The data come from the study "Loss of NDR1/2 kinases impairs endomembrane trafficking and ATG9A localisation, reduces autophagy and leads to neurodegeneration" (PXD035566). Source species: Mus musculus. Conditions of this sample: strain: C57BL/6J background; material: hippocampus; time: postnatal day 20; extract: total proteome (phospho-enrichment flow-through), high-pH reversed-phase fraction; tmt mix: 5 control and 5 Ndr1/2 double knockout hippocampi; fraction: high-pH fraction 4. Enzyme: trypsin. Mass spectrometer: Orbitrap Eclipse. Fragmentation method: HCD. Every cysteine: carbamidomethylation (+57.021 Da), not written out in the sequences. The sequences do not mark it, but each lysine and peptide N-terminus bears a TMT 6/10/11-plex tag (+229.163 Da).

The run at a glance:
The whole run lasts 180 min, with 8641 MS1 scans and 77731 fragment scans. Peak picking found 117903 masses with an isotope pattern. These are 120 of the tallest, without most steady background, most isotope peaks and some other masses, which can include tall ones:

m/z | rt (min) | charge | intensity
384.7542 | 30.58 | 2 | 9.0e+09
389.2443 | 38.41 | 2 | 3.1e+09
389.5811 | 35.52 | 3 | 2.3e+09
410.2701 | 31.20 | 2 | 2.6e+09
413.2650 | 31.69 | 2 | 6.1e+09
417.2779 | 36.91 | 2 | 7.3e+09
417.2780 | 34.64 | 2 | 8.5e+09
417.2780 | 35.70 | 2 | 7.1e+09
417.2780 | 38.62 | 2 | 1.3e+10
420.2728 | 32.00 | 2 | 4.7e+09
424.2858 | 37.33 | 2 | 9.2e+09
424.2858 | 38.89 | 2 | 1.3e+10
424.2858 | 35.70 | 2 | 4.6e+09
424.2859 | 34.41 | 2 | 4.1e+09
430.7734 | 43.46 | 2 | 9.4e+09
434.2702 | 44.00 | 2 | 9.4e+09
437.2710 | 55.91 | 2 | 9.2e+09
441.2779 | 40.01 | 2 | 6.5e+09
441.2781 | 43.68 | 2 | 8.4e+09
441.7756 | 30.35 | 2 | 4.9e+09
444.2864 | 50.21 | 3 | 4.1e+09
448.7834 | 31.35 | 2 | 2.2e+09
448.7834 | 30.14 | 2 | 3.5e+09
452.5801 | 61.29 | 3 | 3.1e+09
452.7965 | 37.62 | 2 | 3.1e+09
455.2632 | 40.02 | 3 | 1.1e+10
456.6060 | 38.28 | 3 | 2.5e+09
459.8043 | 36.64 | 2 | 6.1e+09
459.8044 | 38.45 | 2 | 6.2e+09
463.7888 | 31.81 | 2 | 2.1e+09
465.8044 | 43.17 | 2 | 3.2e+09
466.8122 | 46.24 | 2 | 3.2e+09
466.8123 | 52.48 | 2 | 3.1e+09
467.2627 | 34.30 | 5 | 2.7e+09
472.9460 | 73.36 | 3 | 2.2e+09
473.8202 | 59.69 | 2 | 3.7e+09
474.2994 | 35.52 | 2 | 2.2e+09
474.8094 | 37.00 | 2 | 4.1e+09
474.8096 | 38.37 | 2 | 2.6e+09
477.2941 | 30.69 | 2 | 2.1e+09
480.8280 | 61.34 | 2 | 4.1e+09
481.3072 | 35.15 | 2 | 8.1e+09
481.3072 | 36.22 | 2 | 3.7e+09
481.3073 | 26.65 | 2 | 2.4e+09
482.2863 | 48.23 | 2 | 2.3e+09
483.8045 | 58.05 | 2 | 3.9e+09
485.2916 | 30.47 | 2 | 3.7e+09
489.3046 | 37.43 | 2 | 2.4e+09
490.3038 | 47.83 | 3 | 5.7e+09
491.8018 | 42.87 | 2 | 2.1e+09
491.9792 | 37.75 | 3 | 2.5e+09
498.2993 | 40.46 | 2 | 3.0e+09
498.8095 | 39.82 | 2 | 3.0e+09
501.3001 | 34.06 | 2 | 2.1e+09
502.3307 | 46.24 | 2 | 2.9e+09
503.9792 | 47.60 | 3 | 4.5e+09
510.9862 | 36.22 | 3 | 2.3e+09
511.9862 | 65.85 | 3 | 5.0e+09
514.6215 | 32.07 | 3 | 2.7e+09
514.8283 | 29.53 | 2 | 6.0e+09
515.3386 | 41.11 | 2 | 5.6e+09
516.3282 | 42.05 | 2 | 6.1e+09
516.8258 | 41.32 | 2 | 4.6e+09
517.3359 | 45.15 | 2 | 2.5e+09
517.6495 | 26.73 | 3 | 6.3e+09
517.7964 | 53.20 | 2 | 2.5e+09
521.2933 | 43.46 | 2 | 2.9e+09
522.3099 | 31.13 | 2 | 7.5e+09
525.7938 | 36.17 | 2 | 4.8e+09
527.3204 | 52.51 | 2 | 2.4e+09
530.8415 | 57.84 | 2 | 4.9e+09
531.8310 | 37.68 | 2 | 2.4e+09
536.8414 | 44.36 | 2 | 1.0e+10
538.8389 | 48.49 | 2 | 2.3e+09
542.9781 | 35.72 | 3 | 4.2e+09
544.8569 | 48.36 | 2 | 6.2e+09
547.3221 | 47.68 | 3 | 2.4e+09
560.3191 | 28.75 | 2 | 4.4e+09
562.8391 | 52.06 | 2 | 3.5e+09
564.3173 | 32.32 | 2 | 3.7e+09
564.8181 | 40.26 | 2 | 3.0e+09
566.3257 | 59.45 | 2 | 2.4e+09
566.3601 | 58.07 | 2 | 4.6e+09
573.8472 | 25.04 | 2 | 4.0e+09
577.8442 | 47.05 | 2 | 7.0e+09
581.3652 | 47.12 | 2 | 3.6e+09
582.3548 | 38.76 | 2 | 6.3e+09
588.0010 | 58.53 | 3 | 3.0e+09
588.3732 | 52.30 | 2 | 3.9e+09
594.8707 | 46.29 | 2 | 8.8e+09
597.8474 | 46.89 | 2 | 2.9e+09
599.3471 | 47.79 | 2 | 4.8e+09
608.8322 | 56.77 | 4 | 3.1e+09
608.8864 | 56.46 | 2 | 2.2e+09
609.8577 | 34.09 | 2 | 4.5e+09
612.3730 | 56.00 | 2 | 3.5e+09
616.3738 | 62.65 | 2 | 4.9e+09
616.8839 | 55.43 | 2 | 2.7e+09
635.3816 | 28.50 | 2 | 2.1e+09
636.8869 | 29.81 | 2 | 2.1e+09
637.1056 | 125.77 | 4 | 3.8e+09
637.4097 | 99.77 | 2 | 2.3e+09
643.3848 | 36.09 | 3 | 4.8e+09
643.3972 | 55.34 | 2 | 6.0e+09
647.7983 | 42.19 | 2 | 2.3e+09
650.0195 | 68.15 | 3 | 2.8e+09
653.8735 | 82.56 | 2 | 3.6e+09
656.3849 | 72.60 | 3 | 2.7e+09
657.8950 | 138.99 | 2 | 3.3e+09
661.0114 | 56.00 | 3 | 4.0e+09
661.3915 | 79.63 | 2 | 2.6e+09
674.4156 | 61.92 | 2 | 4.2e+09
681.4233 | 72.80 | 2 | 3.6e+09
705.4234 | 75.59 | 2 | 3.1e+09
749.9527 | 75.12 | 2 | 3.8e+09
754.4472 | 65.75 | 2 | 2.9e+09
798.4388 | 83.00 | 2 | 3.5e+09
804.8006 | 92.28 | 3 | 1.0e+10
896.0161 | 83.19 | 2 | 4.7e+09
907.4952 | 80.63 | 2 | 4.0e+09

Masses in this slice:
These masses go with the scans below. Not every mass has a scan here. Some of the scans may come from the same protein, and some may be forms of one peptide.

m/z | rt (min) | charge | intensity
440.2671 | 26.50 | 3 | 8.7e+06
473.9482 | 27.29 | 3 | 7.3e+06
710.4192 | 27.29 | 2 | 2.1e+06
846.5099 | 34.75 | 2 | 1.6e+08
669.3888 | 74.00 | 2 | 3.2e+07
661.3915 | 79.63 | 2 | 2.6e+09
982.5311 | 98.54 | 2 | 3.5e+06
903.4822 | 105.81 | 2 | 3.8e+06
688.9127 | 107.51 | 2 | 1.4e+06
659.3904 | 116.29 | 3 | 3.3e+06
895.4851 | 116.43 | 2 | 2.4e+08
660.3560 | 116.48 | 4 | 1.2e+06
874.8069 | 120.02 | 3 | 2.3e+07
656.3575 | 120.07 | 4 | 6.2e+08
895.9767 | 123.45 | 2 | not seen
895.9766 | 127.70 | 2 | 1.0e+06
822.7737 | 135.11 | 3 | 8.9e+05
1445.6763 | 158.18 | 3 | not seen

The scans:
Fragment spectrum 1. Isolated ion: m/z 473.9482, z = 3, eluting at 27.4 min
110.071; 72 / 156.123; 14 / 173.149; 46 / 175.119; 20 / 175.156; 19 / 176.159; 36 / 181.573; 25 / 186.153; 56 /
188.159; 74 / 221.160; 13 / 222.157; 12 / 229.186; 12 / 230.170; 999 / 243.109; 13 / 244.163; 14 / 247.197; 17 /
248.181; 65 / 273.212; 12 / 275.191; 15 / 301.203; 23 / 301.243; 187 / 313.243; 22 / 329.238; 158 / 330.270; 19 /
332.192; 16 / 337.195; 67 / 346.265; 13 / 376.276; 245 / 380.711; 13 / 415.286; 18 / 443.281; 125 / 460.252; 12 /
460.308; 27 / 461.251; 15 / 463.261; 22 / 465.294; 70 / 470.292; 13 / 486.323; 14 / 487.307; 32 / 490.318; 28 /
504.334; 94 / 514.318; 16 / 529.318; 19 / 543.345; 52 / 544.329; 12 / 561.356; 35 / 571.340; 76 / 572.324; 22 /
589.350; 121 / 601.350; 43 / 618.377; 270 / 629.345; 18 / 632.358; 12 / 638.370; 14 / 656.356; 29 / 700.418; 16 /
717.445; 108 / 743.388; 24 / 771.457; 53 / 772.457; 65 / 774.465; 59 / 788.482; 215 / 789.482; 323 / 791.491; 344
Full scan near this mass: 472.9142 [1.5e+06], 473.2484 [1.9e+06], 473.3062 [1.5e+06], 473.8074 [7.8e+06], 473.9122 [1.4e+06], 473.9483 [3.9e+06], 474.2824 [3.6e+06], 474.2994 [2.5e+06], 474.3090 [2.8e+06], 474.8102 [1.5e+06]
Ions assigned: 376.276 y1, 490.318 y2, 561.356 y3, 244.163 b2++, 337.195 b4++, 380.711 b5++, 543.345 y3-H2O, 544.329 y3-NH3, 470.292 b2-NH3, 656.356 b4-NH3, 743.388 b5-NH3, 230.170 tag ion
Top candidate: TRADSVANK
Posterior probability: 0.90
From: OTU domain-containing protein 7A (Otud7a, Q8R554)

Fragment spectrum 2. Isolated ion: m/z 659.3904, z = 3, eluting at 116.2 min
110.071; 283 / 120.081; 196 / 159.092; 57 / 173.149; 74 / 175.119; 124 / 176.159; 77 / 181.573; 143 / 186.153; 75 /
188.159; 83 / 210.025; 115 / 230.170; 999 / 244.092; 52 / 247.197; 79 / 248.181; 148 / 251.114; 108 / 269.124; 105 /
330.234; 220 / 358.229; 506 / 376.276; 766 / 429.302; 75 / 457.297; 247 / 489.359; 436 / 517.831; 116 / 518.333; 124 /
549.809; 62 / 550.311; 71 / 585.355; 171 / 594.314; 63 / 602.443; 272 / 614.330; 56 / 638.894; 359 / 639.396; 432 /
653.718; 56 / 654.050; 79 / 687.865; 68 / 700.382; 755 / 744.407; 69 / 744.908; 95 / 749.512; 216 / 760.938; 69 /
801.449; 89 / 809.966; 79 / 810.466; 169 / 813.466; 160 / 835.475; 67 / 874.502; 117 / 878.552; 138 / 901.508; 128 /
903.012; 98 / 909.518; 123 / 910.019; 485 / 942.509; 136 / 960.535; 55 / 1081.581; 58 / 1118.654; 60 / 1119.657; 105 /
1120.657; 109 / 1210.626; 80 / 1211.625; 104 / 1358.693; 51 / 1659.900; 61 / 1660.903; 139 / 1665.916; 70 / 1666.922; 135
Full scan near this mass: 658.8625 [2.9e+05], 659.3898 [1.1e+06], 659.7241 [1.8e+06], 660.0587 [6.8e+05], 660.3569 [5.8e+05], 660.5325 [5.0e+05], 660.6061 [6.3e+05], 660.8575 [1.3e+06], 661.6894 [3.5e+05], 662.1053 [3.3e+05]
Ions assigned: 376.276 y1, 489.359 y2, 602.443 y3, 749.512 y4, 878.552 y5, 517.831 y6++, 638.894 y8++, 809.966 y11++, 358.229 b1, 457.297 b2, 585.355 b3, 700.382 b4, 813.466 b5, 942.509 b6, 549.809 b7++, 614.330 b8++, 687.865 b9++, 744.407 b10++, 1081.581 b7-NH3, 1210.626 b8-NH3, 330.234 a1, 429.302 a2, 653.718 precursor-NH3+++, 244.092 internal QD, 120.081 immonium F, 230.170 tag ion, 518.333 y6++ M+1, 550.311 b7++ M+1, 639.396 y8++ M+1, 654.050 precursor-NH3+++ M+1, 744.908 b10++ M+1, 1211.625 b8-NH3 M+1
Top candidate: QVQDLEREFLIK
Posterior probability: 0.99
From: Regulator of nonsense transcripts 2 (Upf2, A2AT37)

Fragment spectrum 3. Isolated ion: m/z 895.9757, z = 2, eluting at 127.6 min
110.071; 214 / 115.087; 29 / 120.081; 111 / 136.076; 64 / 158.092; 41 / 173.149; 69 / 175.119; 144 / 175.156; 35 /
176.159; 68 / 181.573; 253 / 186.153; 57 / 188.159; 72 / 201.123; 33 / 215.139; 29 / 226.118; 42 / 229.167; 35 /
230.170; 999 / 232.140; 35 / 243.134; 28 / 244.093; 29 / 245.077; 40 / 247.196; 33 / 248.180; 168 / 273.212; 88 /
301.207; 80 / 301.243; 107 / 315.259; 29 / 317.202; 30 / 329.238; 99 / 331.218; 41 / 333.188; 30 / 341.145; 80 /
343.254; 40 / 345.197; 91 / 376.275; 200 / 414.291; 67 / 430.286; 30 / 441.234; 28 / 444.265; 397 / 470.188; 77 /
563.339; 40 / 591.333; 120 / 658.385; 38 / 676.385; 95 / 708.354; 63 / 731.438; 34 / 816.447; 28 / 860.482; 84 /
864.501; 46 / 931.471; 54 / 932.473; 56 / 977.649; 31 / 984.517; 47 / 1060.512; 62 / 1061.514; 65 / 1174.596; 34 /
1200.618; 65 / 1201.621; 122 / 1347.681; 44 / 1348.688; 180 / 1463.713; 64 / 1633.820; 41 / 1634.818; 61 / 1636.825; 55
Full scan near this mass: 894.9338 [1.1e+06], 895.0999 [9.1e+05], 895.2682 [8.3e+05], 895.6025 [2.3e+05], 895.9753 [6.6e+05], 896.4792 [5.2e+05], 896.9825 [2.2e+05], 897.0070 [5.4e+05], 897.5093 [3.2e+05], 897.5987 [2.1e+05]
Ions assigned: 175.119 y1, 232.140 y2, 333.188 y3, 731.438 y7, 860.482 y8, 1200.618 y11, 1347.681 y12, 329.238 b1, 444.265 b2, 591.333 b3, 816.447 b5, 931.471 b6, 1060.512 b7, 158.092 y1-NH3, 301.243 a1, 563.339 a3, 341.145 internal PQD, 470.188 internal PQDQ(deam), 120.081 immonium F, 230.170 tag ion, 932.473 b6 M+1, 1061.514 b7 M+1
Top candidate: VDFPQDQ(deam)LATLTGR
Posterior probability: 0.99
From: Malate dehydrogenase, mitochondrial (Mdh2, P08249)

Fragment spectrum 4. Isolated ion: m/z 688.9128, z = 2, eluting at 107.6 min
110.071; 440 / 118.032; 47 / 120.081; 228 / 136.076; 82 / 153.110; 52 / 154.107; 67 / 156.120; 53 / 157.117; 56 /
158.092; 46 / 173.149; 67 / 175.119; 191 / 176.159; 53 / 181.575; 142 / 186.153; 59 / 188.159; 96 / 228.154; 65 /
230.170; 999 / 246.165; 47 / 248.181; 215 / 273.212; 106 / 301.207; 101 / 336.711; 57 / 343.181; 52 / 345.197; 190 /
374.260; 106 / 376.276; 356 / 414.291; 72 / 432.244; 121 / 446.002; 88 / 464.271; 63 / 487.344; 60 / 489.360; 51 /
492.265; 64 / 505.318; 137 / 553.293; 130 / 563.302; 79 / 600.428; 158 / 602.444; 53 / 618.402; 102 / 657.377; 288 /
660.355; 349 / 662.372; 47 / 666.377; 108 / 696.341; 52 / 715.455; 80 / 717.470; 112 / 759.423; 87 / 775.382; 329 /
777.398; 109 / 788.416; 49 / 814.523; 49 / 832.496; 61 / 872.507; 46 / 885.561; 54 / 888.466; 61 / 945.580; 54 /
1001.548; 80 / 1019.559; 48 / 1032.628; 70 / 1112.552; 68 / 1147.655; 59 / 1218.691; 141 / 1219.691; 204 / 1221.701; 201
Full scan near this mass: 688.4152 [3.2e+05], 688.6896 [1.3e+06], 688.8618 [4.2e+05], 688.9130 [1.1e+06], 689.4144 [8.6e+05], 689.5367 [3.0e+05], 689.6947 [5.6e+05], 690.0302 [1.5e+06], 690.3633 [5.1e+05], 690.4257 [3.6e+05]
Ions assigned: 376.276 y1, 489.360 y2, 602.444 y3, 775.382 b4, 888.466 b5, 1001.548 b6, 814.523 y5-H2O, 230.170 tag ion
Top candidate: EWTELLK
Posterior probability: 0.75
From: OTU domain-containing protein 7A (Otud7a, Q8R554), if the peptide is right

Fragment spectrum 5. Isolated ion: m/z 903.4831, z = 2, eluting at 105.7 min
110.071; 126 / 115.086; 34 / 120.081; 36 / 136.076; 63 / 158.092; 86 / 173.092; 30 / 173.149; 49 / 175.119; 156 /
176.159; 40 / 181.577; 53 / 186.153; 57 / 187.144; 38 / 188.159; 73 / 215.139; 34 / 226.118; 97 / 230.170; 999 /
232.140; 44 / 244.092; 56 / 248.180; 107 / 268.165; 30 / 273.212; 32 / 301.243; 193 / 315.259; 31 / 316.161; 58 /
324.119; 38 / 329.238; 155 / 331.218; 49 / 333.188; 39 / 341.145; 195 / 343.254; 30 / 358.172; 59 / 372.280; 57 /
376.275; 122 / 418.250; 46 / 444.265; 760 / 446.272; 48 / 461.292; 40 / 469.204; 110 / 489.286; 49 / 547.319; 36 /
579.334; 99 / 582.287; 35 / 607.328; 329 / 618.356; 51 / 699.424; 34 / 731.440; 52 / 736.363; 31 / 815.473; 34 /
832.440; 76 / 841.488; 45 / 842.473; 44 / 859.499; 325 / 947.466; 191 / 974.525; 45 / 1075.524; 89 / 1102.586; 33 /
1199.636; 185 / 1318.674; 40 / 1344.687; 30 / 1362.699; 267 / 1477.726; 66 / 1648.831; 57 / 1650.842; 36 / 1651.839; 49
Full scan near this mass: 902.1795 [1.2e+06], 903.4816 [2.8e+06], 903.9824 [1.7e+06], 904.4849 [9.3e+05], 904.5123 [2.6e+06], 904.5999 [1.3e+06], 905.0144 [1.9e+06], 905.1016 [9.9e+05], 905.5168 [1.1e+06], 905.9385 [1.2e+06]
Ions assigned: none made
Top candidate: unknown

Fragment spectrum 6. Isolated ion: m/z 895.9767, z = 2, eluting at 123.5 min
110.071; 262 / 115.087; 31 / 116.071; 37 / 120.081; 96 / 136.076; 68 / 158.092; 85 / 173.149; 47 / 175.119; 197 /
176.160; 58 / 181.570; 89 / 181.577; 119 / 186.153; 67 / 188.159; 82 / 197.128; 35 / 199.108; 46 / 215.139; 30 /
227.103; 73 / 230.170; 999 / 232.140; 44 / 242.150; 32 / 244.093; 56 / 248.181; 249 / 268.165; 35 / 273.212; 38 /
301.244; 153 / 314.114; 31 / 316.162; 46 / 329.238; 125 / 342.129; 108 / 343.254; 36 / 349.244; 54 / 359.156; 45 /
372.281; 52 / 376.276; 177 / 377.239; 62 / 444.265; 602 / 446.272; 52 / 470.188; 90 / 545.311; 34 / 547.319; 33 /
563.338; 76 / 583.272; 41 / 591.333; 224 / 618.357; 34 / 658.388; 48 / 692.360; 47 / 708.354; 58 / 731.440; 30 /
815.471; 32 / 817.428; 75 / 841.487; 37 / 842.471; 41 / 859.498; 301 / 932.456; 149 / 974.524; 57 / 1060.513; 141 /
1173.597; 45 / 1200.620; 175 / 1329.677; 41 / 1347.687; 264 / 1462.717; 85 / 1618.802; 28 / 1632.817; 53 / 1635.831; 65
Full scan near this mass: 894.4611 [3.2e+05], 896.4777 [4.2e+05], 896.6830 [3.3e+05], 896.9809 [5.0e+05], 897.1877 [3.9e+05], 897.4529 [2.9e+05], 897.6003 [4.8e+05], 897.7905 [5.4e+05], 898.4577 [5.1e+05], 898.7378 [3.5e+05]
The same precursor as scan 3, but 4 min earlier. A modification may sit on another residue here, which would move the fragments between the two sites. The peaks in common include that scan's b2, b3, b7, y1, y2, y7, y11 and y12.
Ions assigned: 175.119 y1, 232.140 y2, 446.272 y4, 547.319 y5, 618.357 y6, 731.440 y7, 859.498 y8, 974.524 y9, 1200.620 y11, 1347.687 y12, 1462.717 y13, 329.238 b1, 444.265 b2, 591.333 b3, 817.428 b5, 932.456 b6, 1060.513 b7, 1173.597 b8, 158.092 y1-NH3, 316.162 y3-NH3, 841.487 y8-H2O, 842.471 y8-NH3, 1329.677 y12-H2O, 301.244 a1, 563.338 a3, 197.128 internal TL-H2O, 199.108 internal PQ(deam)-CO, 215.139 internal TL, 227.103 internal PQ(deam), 242.150 internal QL, 244.093 internal DQ, 342.129 internal PQ(deam)D, 470.188 internal PQ(deam)DQ, 583.272 internal PQ(deam)DQL, 120.081 immonium F, 230.170 tag ion
Top candidate: VDFPQ(deam)DQLATLTGR
Posterior probability: 0.98
From: Malate dehydrogenase, mitochondrial (Mdh2, P08249)

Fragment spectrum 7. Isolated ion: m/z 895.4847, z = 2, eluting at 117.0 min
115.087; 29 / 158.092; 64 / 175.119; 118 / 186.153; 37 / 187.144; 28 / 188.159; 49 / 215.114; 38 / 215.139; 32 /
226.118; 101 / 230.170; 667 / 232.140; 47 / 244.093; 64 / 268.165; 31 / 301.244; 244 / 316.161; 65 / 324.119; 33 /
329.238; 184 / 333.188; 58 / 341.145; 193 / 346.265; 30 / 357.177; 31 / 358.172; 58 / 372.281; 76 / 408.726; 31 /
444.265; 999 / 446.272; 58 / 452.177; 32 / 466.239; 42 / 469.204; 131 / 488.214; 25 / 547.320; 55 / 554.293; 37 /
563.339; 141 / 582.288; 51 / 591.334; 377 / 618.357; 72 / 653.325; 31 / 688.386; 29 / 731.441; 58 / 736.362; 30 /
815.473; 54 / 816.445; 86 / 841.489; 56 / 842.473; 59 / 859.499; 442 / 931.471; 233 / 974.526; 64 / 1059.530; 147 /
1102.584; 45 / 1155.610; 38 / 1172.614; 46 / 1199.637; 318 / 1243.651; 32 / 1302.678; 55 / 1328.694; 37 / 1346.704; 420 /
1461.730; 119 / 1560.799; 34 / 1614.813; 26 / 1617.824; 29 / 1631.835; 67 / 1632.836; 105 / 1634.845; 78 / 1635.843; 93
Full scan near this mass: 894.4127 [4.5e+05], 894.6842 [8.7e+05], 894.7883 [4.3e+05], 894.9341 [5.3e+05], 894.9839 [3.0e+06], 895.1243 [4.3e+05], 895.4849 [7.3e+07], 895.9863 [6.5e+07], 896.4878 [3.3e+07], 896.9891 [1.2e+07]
Relative to scan 3, this peptide measures about 0.98 Da lighter. Shared peaks include that scan's b2, b3, b5, b6, y1, y2, y3 and y7. Shifted by that mass: scan 3's b7 to 1059.530, y8 to 859.499, y11 to 1199.637, y12 to 1346.704.
Ions assigned: 175.119 y1, 232.140 y2, 333.188 y3, 446.272 y4, 547.320 y5, 618.357 y6, 731.441 y7, 859.499 y8, 974.526 y9, 1102.584 y10, 1199.637 y11, 1346.704 y12, 1461.730 y13, 329.238 b1, 444.265 b2, 591.334 b3, 688.386 b4, 816.445 b5, 931.471 b6, 1059.530 b7, 1172.614 b8, 1243.651 b9, 158.092 y1-NH3, 215.114 y2-NH3, 316.161 y3-NH3, 841.489 y8-H2O, 842.473 y8-NH3, 1328.694 y12-H2O, 301.244 a1, 563.339 a3, 187.144 internal TL-CO, 215.139 internal TL, 226.118 internal PQ, 244.093 internal QD, 341.145 internal PQD, 357.177 internal DQL, 469.204 internal PQDQ, 488.214 internal DFPQ, 582.288 internal PQDQL, 653.325 internal PQDQLA, 230.170 tag ion
Top candidate: VDFPQDQLATLTGR
Posterior probability: 0.99
From: Malate dehydrogenase, mitochondrial (Mdh2, P08249)

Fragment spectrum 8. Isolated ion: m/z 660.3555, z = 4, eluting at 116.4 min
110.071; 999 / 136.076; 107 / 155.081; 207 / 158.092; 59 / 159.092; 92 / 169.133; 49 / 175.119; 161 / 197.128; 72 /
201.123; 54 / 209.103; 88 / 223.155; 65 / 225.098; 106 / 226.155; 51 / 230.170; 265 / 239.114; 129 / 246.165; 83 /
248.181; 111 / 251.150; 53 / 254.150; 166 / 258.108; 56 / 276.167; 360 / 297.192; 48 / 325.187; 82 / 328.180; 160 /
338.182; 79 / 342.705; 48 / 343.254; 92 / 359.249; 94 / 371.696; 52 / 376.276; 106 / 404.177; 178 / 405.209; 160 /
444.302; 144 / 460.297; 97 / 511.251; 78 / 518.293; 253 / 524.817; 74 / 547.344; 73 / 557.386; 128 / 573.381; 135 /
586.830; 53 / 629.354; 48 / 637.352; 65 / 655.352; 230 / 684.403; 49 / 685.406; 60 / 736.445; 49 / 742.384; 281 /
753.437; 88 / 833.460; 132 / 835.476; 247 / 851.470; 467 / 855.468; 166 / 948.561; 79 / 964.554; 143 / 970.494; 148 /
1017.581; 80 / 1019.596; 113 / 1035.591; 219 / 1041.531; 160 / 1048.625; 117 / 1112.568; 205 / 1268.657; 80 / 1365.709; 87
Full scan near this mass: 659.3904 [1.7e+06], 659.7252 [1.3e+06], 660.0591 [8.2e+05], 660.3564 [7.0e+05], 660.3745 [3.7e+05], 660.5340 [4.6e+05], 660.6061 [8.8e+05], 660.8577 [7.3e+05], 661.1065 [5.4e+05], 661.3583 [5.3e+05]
Ions assigned: none made
Top candidate: no confident match

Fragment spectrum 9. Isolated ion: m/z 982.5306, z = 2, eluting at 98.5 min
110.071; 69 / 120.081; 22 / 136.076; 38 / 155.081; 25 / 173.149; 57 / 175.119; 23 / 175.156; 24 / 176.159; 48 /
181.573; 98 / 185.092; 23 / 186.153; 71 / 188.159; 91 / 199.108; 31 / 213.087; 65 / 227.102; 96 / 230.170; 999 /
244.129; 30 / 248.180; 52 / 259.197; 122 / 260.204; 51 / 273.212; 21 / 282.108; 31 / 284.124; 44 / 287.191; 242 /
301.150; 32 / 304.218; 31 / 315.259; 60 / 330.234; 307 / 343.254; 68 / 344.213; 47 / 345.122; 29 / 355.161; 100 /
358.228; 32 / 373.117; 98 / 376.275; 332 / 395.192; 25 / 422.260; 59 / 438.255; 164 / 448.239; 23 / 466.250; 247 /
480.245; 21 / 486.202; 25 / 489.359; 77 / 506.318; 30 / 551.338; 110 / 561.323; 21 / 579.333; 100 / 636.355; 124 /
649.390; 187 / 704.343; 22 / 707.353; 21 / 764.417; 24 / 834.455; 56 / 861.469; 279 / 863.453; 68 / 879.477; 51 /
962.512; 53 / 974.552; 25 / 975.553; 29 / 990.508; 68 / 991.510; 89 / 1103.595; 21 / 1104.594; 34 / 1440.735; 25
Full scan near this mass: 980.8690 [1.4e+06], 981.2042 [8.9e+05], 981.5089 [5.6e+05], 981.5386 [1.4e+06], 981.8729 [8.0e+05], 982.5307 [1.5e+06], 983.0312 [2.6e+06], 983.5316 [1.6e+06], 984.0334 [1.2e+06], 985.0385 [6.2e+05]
Ions assigned: none made
Top candidate: unknown

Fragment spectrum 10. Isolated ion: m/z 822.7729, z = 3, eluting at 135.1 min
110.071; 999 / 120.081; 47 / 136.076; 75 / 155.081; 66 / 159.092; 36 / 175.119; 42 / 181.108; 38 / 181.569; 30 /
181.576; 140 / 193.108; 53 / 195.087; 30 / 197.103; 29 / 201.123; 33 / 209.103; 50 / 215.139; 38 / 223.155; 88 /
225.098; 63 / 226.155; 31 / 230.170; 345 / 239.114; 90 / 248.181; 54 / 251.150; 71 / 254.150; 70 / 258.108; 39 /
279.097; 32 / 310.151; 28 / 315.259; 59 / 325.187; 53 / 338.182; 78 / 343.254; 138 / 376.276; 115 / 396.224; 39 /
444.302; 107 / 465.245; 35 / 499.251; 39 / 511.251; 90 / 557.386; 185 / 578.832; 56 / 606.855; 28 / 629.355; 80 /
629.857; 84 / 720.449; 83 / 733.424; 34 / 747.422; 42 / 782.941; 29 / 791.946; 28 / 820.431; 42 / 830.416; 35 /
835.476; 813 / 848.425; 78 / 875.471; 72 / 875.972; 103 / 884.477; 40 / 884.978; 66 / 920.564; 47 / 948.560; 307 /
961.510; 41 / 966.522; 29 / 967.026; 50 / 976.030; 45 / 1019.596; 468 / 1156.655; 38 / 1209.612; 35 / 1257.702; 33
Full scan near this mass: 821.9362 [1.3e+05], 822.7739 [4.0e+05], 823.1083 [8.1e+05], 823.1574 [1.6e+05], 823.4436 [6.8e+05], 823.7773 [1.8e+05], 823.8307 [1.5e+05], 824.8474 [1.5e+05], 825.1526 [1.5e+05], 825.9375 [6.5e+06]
Ions assigned: 499.251 y4, 1209.612 y12, 343.254 b1, 444.302 b2, 557.386 b3, 720.449 b4, 835.476 b5, 948.560 b6, 1019.596 b7, 1156.655 b8, 578.832 b8++, 1257.702 b9, 629.355 b9++, 884.477 b15++, 875.471 b15-H2O++, 315.259 a1, 920.564 a6, 155.081 internal PG, 181.108 internal AH-CO, 197.103 internal SH-CO, 201.123 internal LS, 209.103 internal AH, 215.139 internal TL, 223.155 internal HI-CO, 225.098 internal SH, 239.114 internal HT, 251.150 internal HI, 254.150 internal PGV, 258.108 internal AAD, 279.097 internal YD, 310.151 internal AHT, 325.187 internal PGVA, 338.182 internal LSH, 396.224 internal PGVAA, 511.251 internal PGVAAD, 110.071 immonium H, 136.076 immonium Y, 230.170 tag ion, 629.857 b9++ M+1, 875.972 b15-H2O++ M+1, 884.978 b15++ M+1
Top candidate: LTLYDIAHTPGVAADLSHIET
Posterior probability: 0.99
From: Malate dehydrogenase, mitochondrial (Mdh2, P08249)

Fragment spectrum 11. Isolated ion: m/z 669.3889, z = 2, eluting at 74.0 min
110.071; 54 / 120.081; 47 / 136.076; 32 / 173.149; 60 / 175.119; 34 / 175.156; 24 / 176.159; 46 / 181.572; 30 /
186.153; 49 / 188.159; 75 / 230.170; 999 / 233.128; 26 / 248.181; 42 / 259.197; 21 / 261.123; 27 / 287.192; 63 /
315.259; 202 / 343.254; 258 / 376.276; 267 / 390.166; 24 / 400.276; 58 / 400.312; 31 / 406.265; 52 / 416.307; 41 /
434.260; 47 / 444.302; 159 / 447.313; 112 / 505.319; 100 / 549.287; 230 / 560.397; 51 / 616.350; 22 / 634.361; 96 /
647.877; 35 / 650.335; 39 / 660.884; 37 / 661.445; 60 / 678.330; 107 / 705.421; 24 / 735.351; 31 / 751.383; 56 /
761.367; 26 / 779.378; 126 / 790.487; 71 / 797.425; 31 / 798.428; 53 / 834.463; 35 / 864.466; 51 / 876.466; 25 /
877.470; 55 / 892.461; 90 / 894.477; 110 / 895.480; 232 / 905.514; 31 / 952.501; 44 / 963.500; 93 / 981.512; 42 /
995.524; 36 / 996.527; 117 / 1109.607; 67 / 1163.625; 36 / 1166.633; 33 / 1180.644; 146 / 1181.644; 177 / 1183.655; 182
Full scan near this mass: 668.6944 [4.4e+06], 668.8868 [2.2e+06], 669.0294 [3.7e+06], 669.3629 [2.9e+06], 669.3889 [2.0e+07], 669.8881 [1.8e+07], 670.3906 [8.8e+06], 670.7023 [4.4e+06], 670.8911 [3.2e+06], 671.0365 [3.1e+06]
Ions assigned: 376.276 y1, 505.319 y2, 634.361 y3, 894.477 y5, 995.524 y6, 343.254 b1, 444.302 b2, 616.350 y3-H2O, 876.466 y5-H2O, 315.259 a1, 416.307 a2, 390.166 internal P(ox)FE, 120.081 immonium F, 230.170 tag ion
Top candidate: ITP(ox)FEEK
Posterior probability: 0.50
From: Malate dehydrogenase, mitochondrial (Mdh2, P08249), if the peptide is right

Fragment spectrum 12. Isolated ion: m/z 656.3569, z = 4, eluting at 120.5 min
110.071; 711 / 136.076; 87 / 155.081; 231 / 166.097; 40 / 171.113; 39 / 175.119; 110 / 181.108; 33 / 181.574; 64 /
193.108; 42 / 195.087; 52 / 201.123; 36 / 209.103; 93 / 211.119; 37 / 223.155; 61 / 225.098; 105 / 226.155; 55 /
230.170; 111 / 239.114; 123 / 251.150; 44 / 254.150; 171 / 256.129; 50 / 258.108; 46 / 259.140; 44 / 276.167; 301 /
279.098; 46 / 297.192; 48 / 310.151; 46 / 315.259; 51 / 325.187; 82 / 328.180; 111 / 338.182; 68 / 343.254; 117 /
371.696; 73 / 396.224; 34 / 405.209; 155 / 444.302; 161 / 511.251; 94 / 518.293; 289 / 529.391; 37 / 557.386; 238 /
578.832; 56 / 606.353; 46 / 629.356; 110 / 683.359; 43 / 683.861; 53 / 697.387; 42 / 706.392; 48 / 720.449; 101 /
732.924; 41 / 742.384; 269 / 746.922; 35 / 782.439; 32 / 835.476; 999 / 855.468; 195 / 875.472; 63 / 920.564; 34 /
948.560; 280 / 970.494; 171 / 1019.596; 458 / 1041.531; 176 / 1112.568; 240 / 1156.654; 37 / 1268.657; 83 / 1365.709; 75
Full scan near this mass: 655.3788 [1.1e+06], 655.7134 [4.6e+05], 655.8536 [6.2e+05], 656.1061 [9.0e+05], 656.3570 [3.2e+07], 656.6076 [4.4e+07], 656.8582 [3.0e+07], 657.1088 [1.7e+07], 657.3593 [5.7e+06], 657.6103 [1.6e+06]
Compared with scan 10, this peptide measures about 156.10 Da heavier. Recurring here: that scan's b3, b4, b5, b6, b7, b8, b8++ and b9++. Shifted by that mass: scan 10's y12 to 1365.709 (y13 here).
Ions assigned: 175.119 y1, 276.167 y2, 405.209 y3, 518.293 y4, 328.180 y5++, 742.384 y6, 371.696 y6++, 855.468 y7, 970.494 y8, 1041.531 y9, 1112.568 y10, 1268.657 y12, 1365.709 y13, 683.359 y13++, 343.254 b1, 444.302 b2, 557.386 b3, 720.449 b4, 835.476 b5, 948.560 b6, 1019.596 b7, 1156.654 b8, 578.832 b8++, 629.356 b9++, 706.392 b11++, 259.140 y2-NH3, 697.387 b11-H2O++, 746.922 b12-H2O++, 782.439 b13-H2O++, 875.472 b15-H2O++, 315.259 a1, 529.391 a3, 920.564 a6, 155.081 internal PG, 171.113 internal VA, 181.108 internal AH-CO, 201.123 internal LS, 209.103 internal AH, 211.119 internal HT-CO, 223.155 internal HI-CO, 225.098 internal SH, 239.114 internal HT, 251.150 internal HI, 254.150 internal PGV, 256.129 internal TPG, 258.108 internal AAD, 279.098 internal YD, 310.151 internal AHT, 325.187 internal PGVA, 338.182 internal LSH, 396.224 internal PGVAA, 511.251 internal PGVAAD, 110.071 immonium H, 136.076 immonium Y, 230.170 tag ion, 683.861 y13++ M+1
Top candidate: LTLYDIAHTPGVAADLSHIETR
Posterior probability: 0.99
From: Malate dehydrogenase, mitochondrial (Mdh2, P08249)

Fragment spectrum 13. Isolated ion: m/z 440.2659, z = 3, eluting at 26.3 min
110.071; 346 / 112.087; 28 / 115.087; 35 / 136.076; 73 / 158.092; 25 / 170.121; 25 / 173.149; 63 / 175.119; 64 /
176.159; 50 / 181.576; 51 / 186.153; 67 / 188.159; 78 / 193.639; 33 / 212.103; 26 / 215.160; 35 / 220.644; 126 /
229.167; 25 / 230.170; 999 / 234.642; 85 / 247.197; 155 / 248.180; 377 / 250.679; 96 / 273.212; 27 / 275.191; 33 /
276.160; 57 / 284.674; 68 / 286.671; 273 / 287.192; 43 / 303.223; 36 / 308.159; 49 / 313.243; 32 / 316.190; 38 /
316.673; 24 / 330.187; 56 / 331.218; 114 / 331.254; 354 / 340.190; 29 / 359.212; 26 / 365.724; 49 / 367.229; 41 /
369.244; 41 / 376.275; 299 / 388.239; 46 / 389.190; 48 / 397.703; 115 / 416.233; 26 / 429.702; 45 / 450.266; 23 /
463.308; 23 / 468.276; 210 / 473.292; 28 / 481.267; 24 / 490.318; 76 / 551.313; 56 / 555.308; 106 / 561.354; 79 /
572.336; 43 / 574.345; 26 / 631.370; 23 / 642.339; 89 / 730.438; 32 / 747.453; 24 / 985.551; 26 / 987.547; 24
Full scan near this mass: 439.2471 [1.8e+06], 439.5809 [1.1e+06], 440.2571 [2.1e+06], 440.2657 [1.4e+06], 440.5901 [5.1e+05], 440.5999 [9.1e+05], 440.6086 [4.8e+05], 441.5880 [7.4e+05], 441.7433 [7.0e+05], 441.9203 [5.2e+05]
Relative to scan 1, this peptide measures about 101.05 Da lighter. Recurring here: that scan's y1, y2 and y3. Shifted by that mass, divided by the ion's charge: scan 1's b2++ to 193.639 (b1++ here), b4++ to 286.671 (b3++ here), b5++ to 330.187 (b4++ here).
Ions assigned: 376.275 y1, 490.318 y2, 561.354 y3, 747.453 y5, 193.639 b1++, 572.336 b3, 286.671 b3++, 330.187 b4++, 473.292 y2-NH3, 220.644 b2-NH3++, 555.308 b3-NH3, 642.339 b4-NH3, 112.087 immonium R-NH3, 230.170 tag ion
Top candidate: RADSVANK
Posterior probability: 0.99
From: OTU domain-containing protein 7A (Otud7a, Q8R554) (or a close relative)

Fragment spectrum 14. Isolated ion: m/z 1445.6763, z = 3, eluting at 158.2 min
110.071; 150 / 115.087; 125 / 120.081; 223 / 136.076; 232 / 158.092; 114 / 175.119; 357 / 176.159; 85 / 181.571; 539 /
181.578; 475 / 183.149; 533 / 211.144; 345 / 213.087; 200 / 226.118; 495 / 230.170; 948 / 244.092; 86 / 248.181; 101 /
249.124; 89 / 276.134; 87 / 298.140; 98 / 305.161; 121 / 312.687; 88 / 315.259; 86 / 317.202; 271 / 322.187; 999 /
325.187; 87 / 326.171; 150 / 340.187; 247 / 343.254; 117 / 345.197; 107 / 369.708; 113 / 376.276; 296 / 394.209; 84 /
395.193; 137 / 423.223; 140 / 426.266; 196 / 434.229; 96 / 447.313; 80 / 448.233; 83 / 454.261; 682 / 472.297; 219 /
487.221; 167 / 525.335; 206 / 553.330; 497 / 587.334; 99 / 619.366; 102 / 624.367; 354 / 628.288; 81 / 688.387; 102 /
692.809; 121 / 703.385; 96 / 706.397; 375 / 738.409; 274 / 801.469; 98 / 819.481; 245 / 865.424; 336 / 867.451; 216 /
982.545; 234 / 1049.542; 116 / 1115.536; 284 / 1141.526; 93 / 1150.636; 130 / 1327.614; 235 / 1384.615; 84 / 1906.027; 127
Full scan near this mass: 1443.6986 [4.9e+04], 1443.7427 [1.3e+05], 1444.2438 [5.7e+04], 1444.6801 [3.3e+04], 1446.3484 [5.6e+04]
Ions assigned: 175.119 y1, 322.187 y2, 1115.536 y9, 1327.614 y11, 317.202 b1, 454.261 b2, 553.330 b3, 624.367 b4, 312.687 b4++, 738.409 b5, 369.708 b5++, 867.451 b6, 434.229 b6++, 1141.526 b8, 628.288 b9++, 1384.615 b10, 692.809 b10++, 158.092 y1-NH3, 305.161 y2-NH3, 426.266 a2, 525.335 a3, 183.149 internal PL-CO, 211.144 internal PL, 213.087 internal PD, 244.092 internal NE, 249.124 internal TF, 276.134 internal QF, 326.171 internal LPD, 340.187 internal PLE, 487.221 internal PLEM(ox), 110.071 immonium H, 120.081 immonium F, 136.076 immonium Y, 230.170 tag ion
Top candidate: SHVANECNNEQFPLEM(ox)PIYTFQLPDLSVYSEDFR
Posterior probability: 0.90
From: OTU domain-containing protein 7A (Otud7a, Q8R554)

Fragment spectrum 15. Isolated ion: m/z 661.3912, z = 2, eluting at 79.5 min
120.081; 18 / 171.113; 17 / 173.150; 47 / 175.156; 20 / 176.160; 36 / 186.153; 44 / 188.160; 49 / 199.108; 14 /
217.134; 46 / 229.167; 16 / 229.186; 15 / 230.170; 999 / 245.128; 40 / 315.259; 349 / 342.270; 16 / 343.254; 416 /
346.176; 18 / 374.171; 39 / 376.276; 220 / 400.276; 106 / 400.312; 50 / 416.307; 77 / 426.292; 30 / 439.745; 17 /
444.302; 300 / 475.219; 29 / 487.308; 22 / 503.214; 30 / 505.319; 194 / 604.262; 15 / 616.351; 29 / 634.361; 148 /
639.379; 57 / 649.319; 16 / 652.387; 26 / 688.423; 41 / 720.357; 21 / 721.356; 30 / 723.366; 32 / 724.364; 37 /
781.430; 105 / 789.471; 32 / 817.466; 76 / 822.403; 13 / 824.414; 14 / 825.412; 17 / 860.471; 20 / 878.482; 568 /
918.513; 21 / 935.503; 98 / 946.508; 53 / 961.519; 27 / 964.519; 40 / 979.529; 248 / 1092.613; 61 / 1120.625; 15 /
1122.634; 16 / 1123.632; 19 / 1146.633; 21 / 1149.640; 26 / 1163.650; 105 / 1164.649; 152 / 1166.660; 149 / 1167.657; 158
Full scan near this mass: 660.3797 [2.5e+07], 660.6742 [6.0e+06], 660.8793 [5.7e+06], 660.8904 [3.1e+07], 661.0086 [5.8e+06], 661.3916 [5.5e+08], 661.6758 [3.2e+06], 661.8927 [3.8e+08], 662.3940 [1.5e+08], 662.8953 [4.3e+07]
Ions assigned: 376.276 y1, 505.319 y2, 634.361 y3, 781.430 y4, 878.482 y5, 439.745 y5++, 979.529 y6, 343.254 b1, 444.302 b2, 688.423 b4, 817.466 b5, 946.508 b6, 487.308 y2-H2O, 616.351 y3-H2O, 860.471 y5-H2O, 961.519 y6-H2O, 426.292 b2-H2O, 315.259 a1, 416.307 a2, 789.471 a5, 918.513 a6, 652.387 precursor-H2O++, 171.113 internal TP-CO, 199.108 internal TP, 217.134 internal PF-CO, 245.128 internal PF, 346.176 internal TPF, 374.171 internal PFE, 475.219 internal TPFE, 503.214 internal PFEE, 120.081 immonium F, 230.170 tag ion
Top candidate: ITPFEEK
Posterior probability: 0.99
From: Malate dehydrogenase, mitochondrial (Mdh2, P08249)

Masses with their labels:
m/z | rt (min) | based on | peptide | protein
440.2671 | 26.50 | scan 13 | RADSVANK | Otud7a (or a close relative)
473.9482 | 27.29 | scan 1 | TRADSVANK | Otud7a
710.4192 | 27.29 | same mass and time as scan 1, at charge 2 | TRADSVANK | Otud7a
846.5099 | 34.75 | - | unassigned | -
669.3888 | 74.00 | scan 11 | ITP(ox)FEEK (uncertain) | Mdh2, if the peptide is right
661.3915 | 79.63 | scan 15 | ITPFEEK | Mdh2
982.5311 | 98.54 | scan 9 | unassigned | -
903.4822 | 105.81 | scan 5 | unassigned | -
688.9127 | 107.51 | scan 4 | EWTELLK (uncertain) | Otud7a, if the peptide is right
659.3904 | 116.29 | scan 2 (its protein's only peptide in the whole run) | QVQDLEREFLIK | Upf2 (rests on one peptide)
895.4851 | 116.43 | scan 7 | VDFPQDQLATLTGR | Mdh2
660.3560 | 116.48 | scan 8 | unassigned | -
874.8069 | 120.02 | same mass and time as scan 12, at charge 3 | LTLYDIAHTPGVAADLSHIETR | Mdh2
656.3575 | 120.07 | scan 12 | LTLYDIAHTPGVAADLSHIETR | Mdh2
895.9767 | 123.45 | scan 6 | VDFPQ(deam)DQLATLTGR | Mdh2
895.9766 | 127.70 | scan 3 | VDFPQDQ(deam)LATLTGR | Mdh2
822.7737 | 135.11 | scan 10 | LTLYDIAHTPGVAADLSHIET | Mdh2
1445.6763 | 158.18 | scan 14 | SHVANECNNEQFPLEM(ox)PIYTFQLPDLSVYSEDFR | Otud7a

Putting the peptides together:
- Scans 1, 13 and 14: 3 peptides of OTU domain-containing protein 7A (Otud7a, Q8R554). These scans cover residues 133-166 and 511-519 of its 926 residues. 1 of the peptides could also come from a close relative. Scan 4 may belong here too.
- Scans 3, 6, 7, 10, 12 and 15: 4 peptides of Malate dehydrogenase, mitochondrial (Mdh2, P08249). These scans cover residues 53-74, 216-229 and 308-314 of its 338 residues. Scan 11 may belong here too.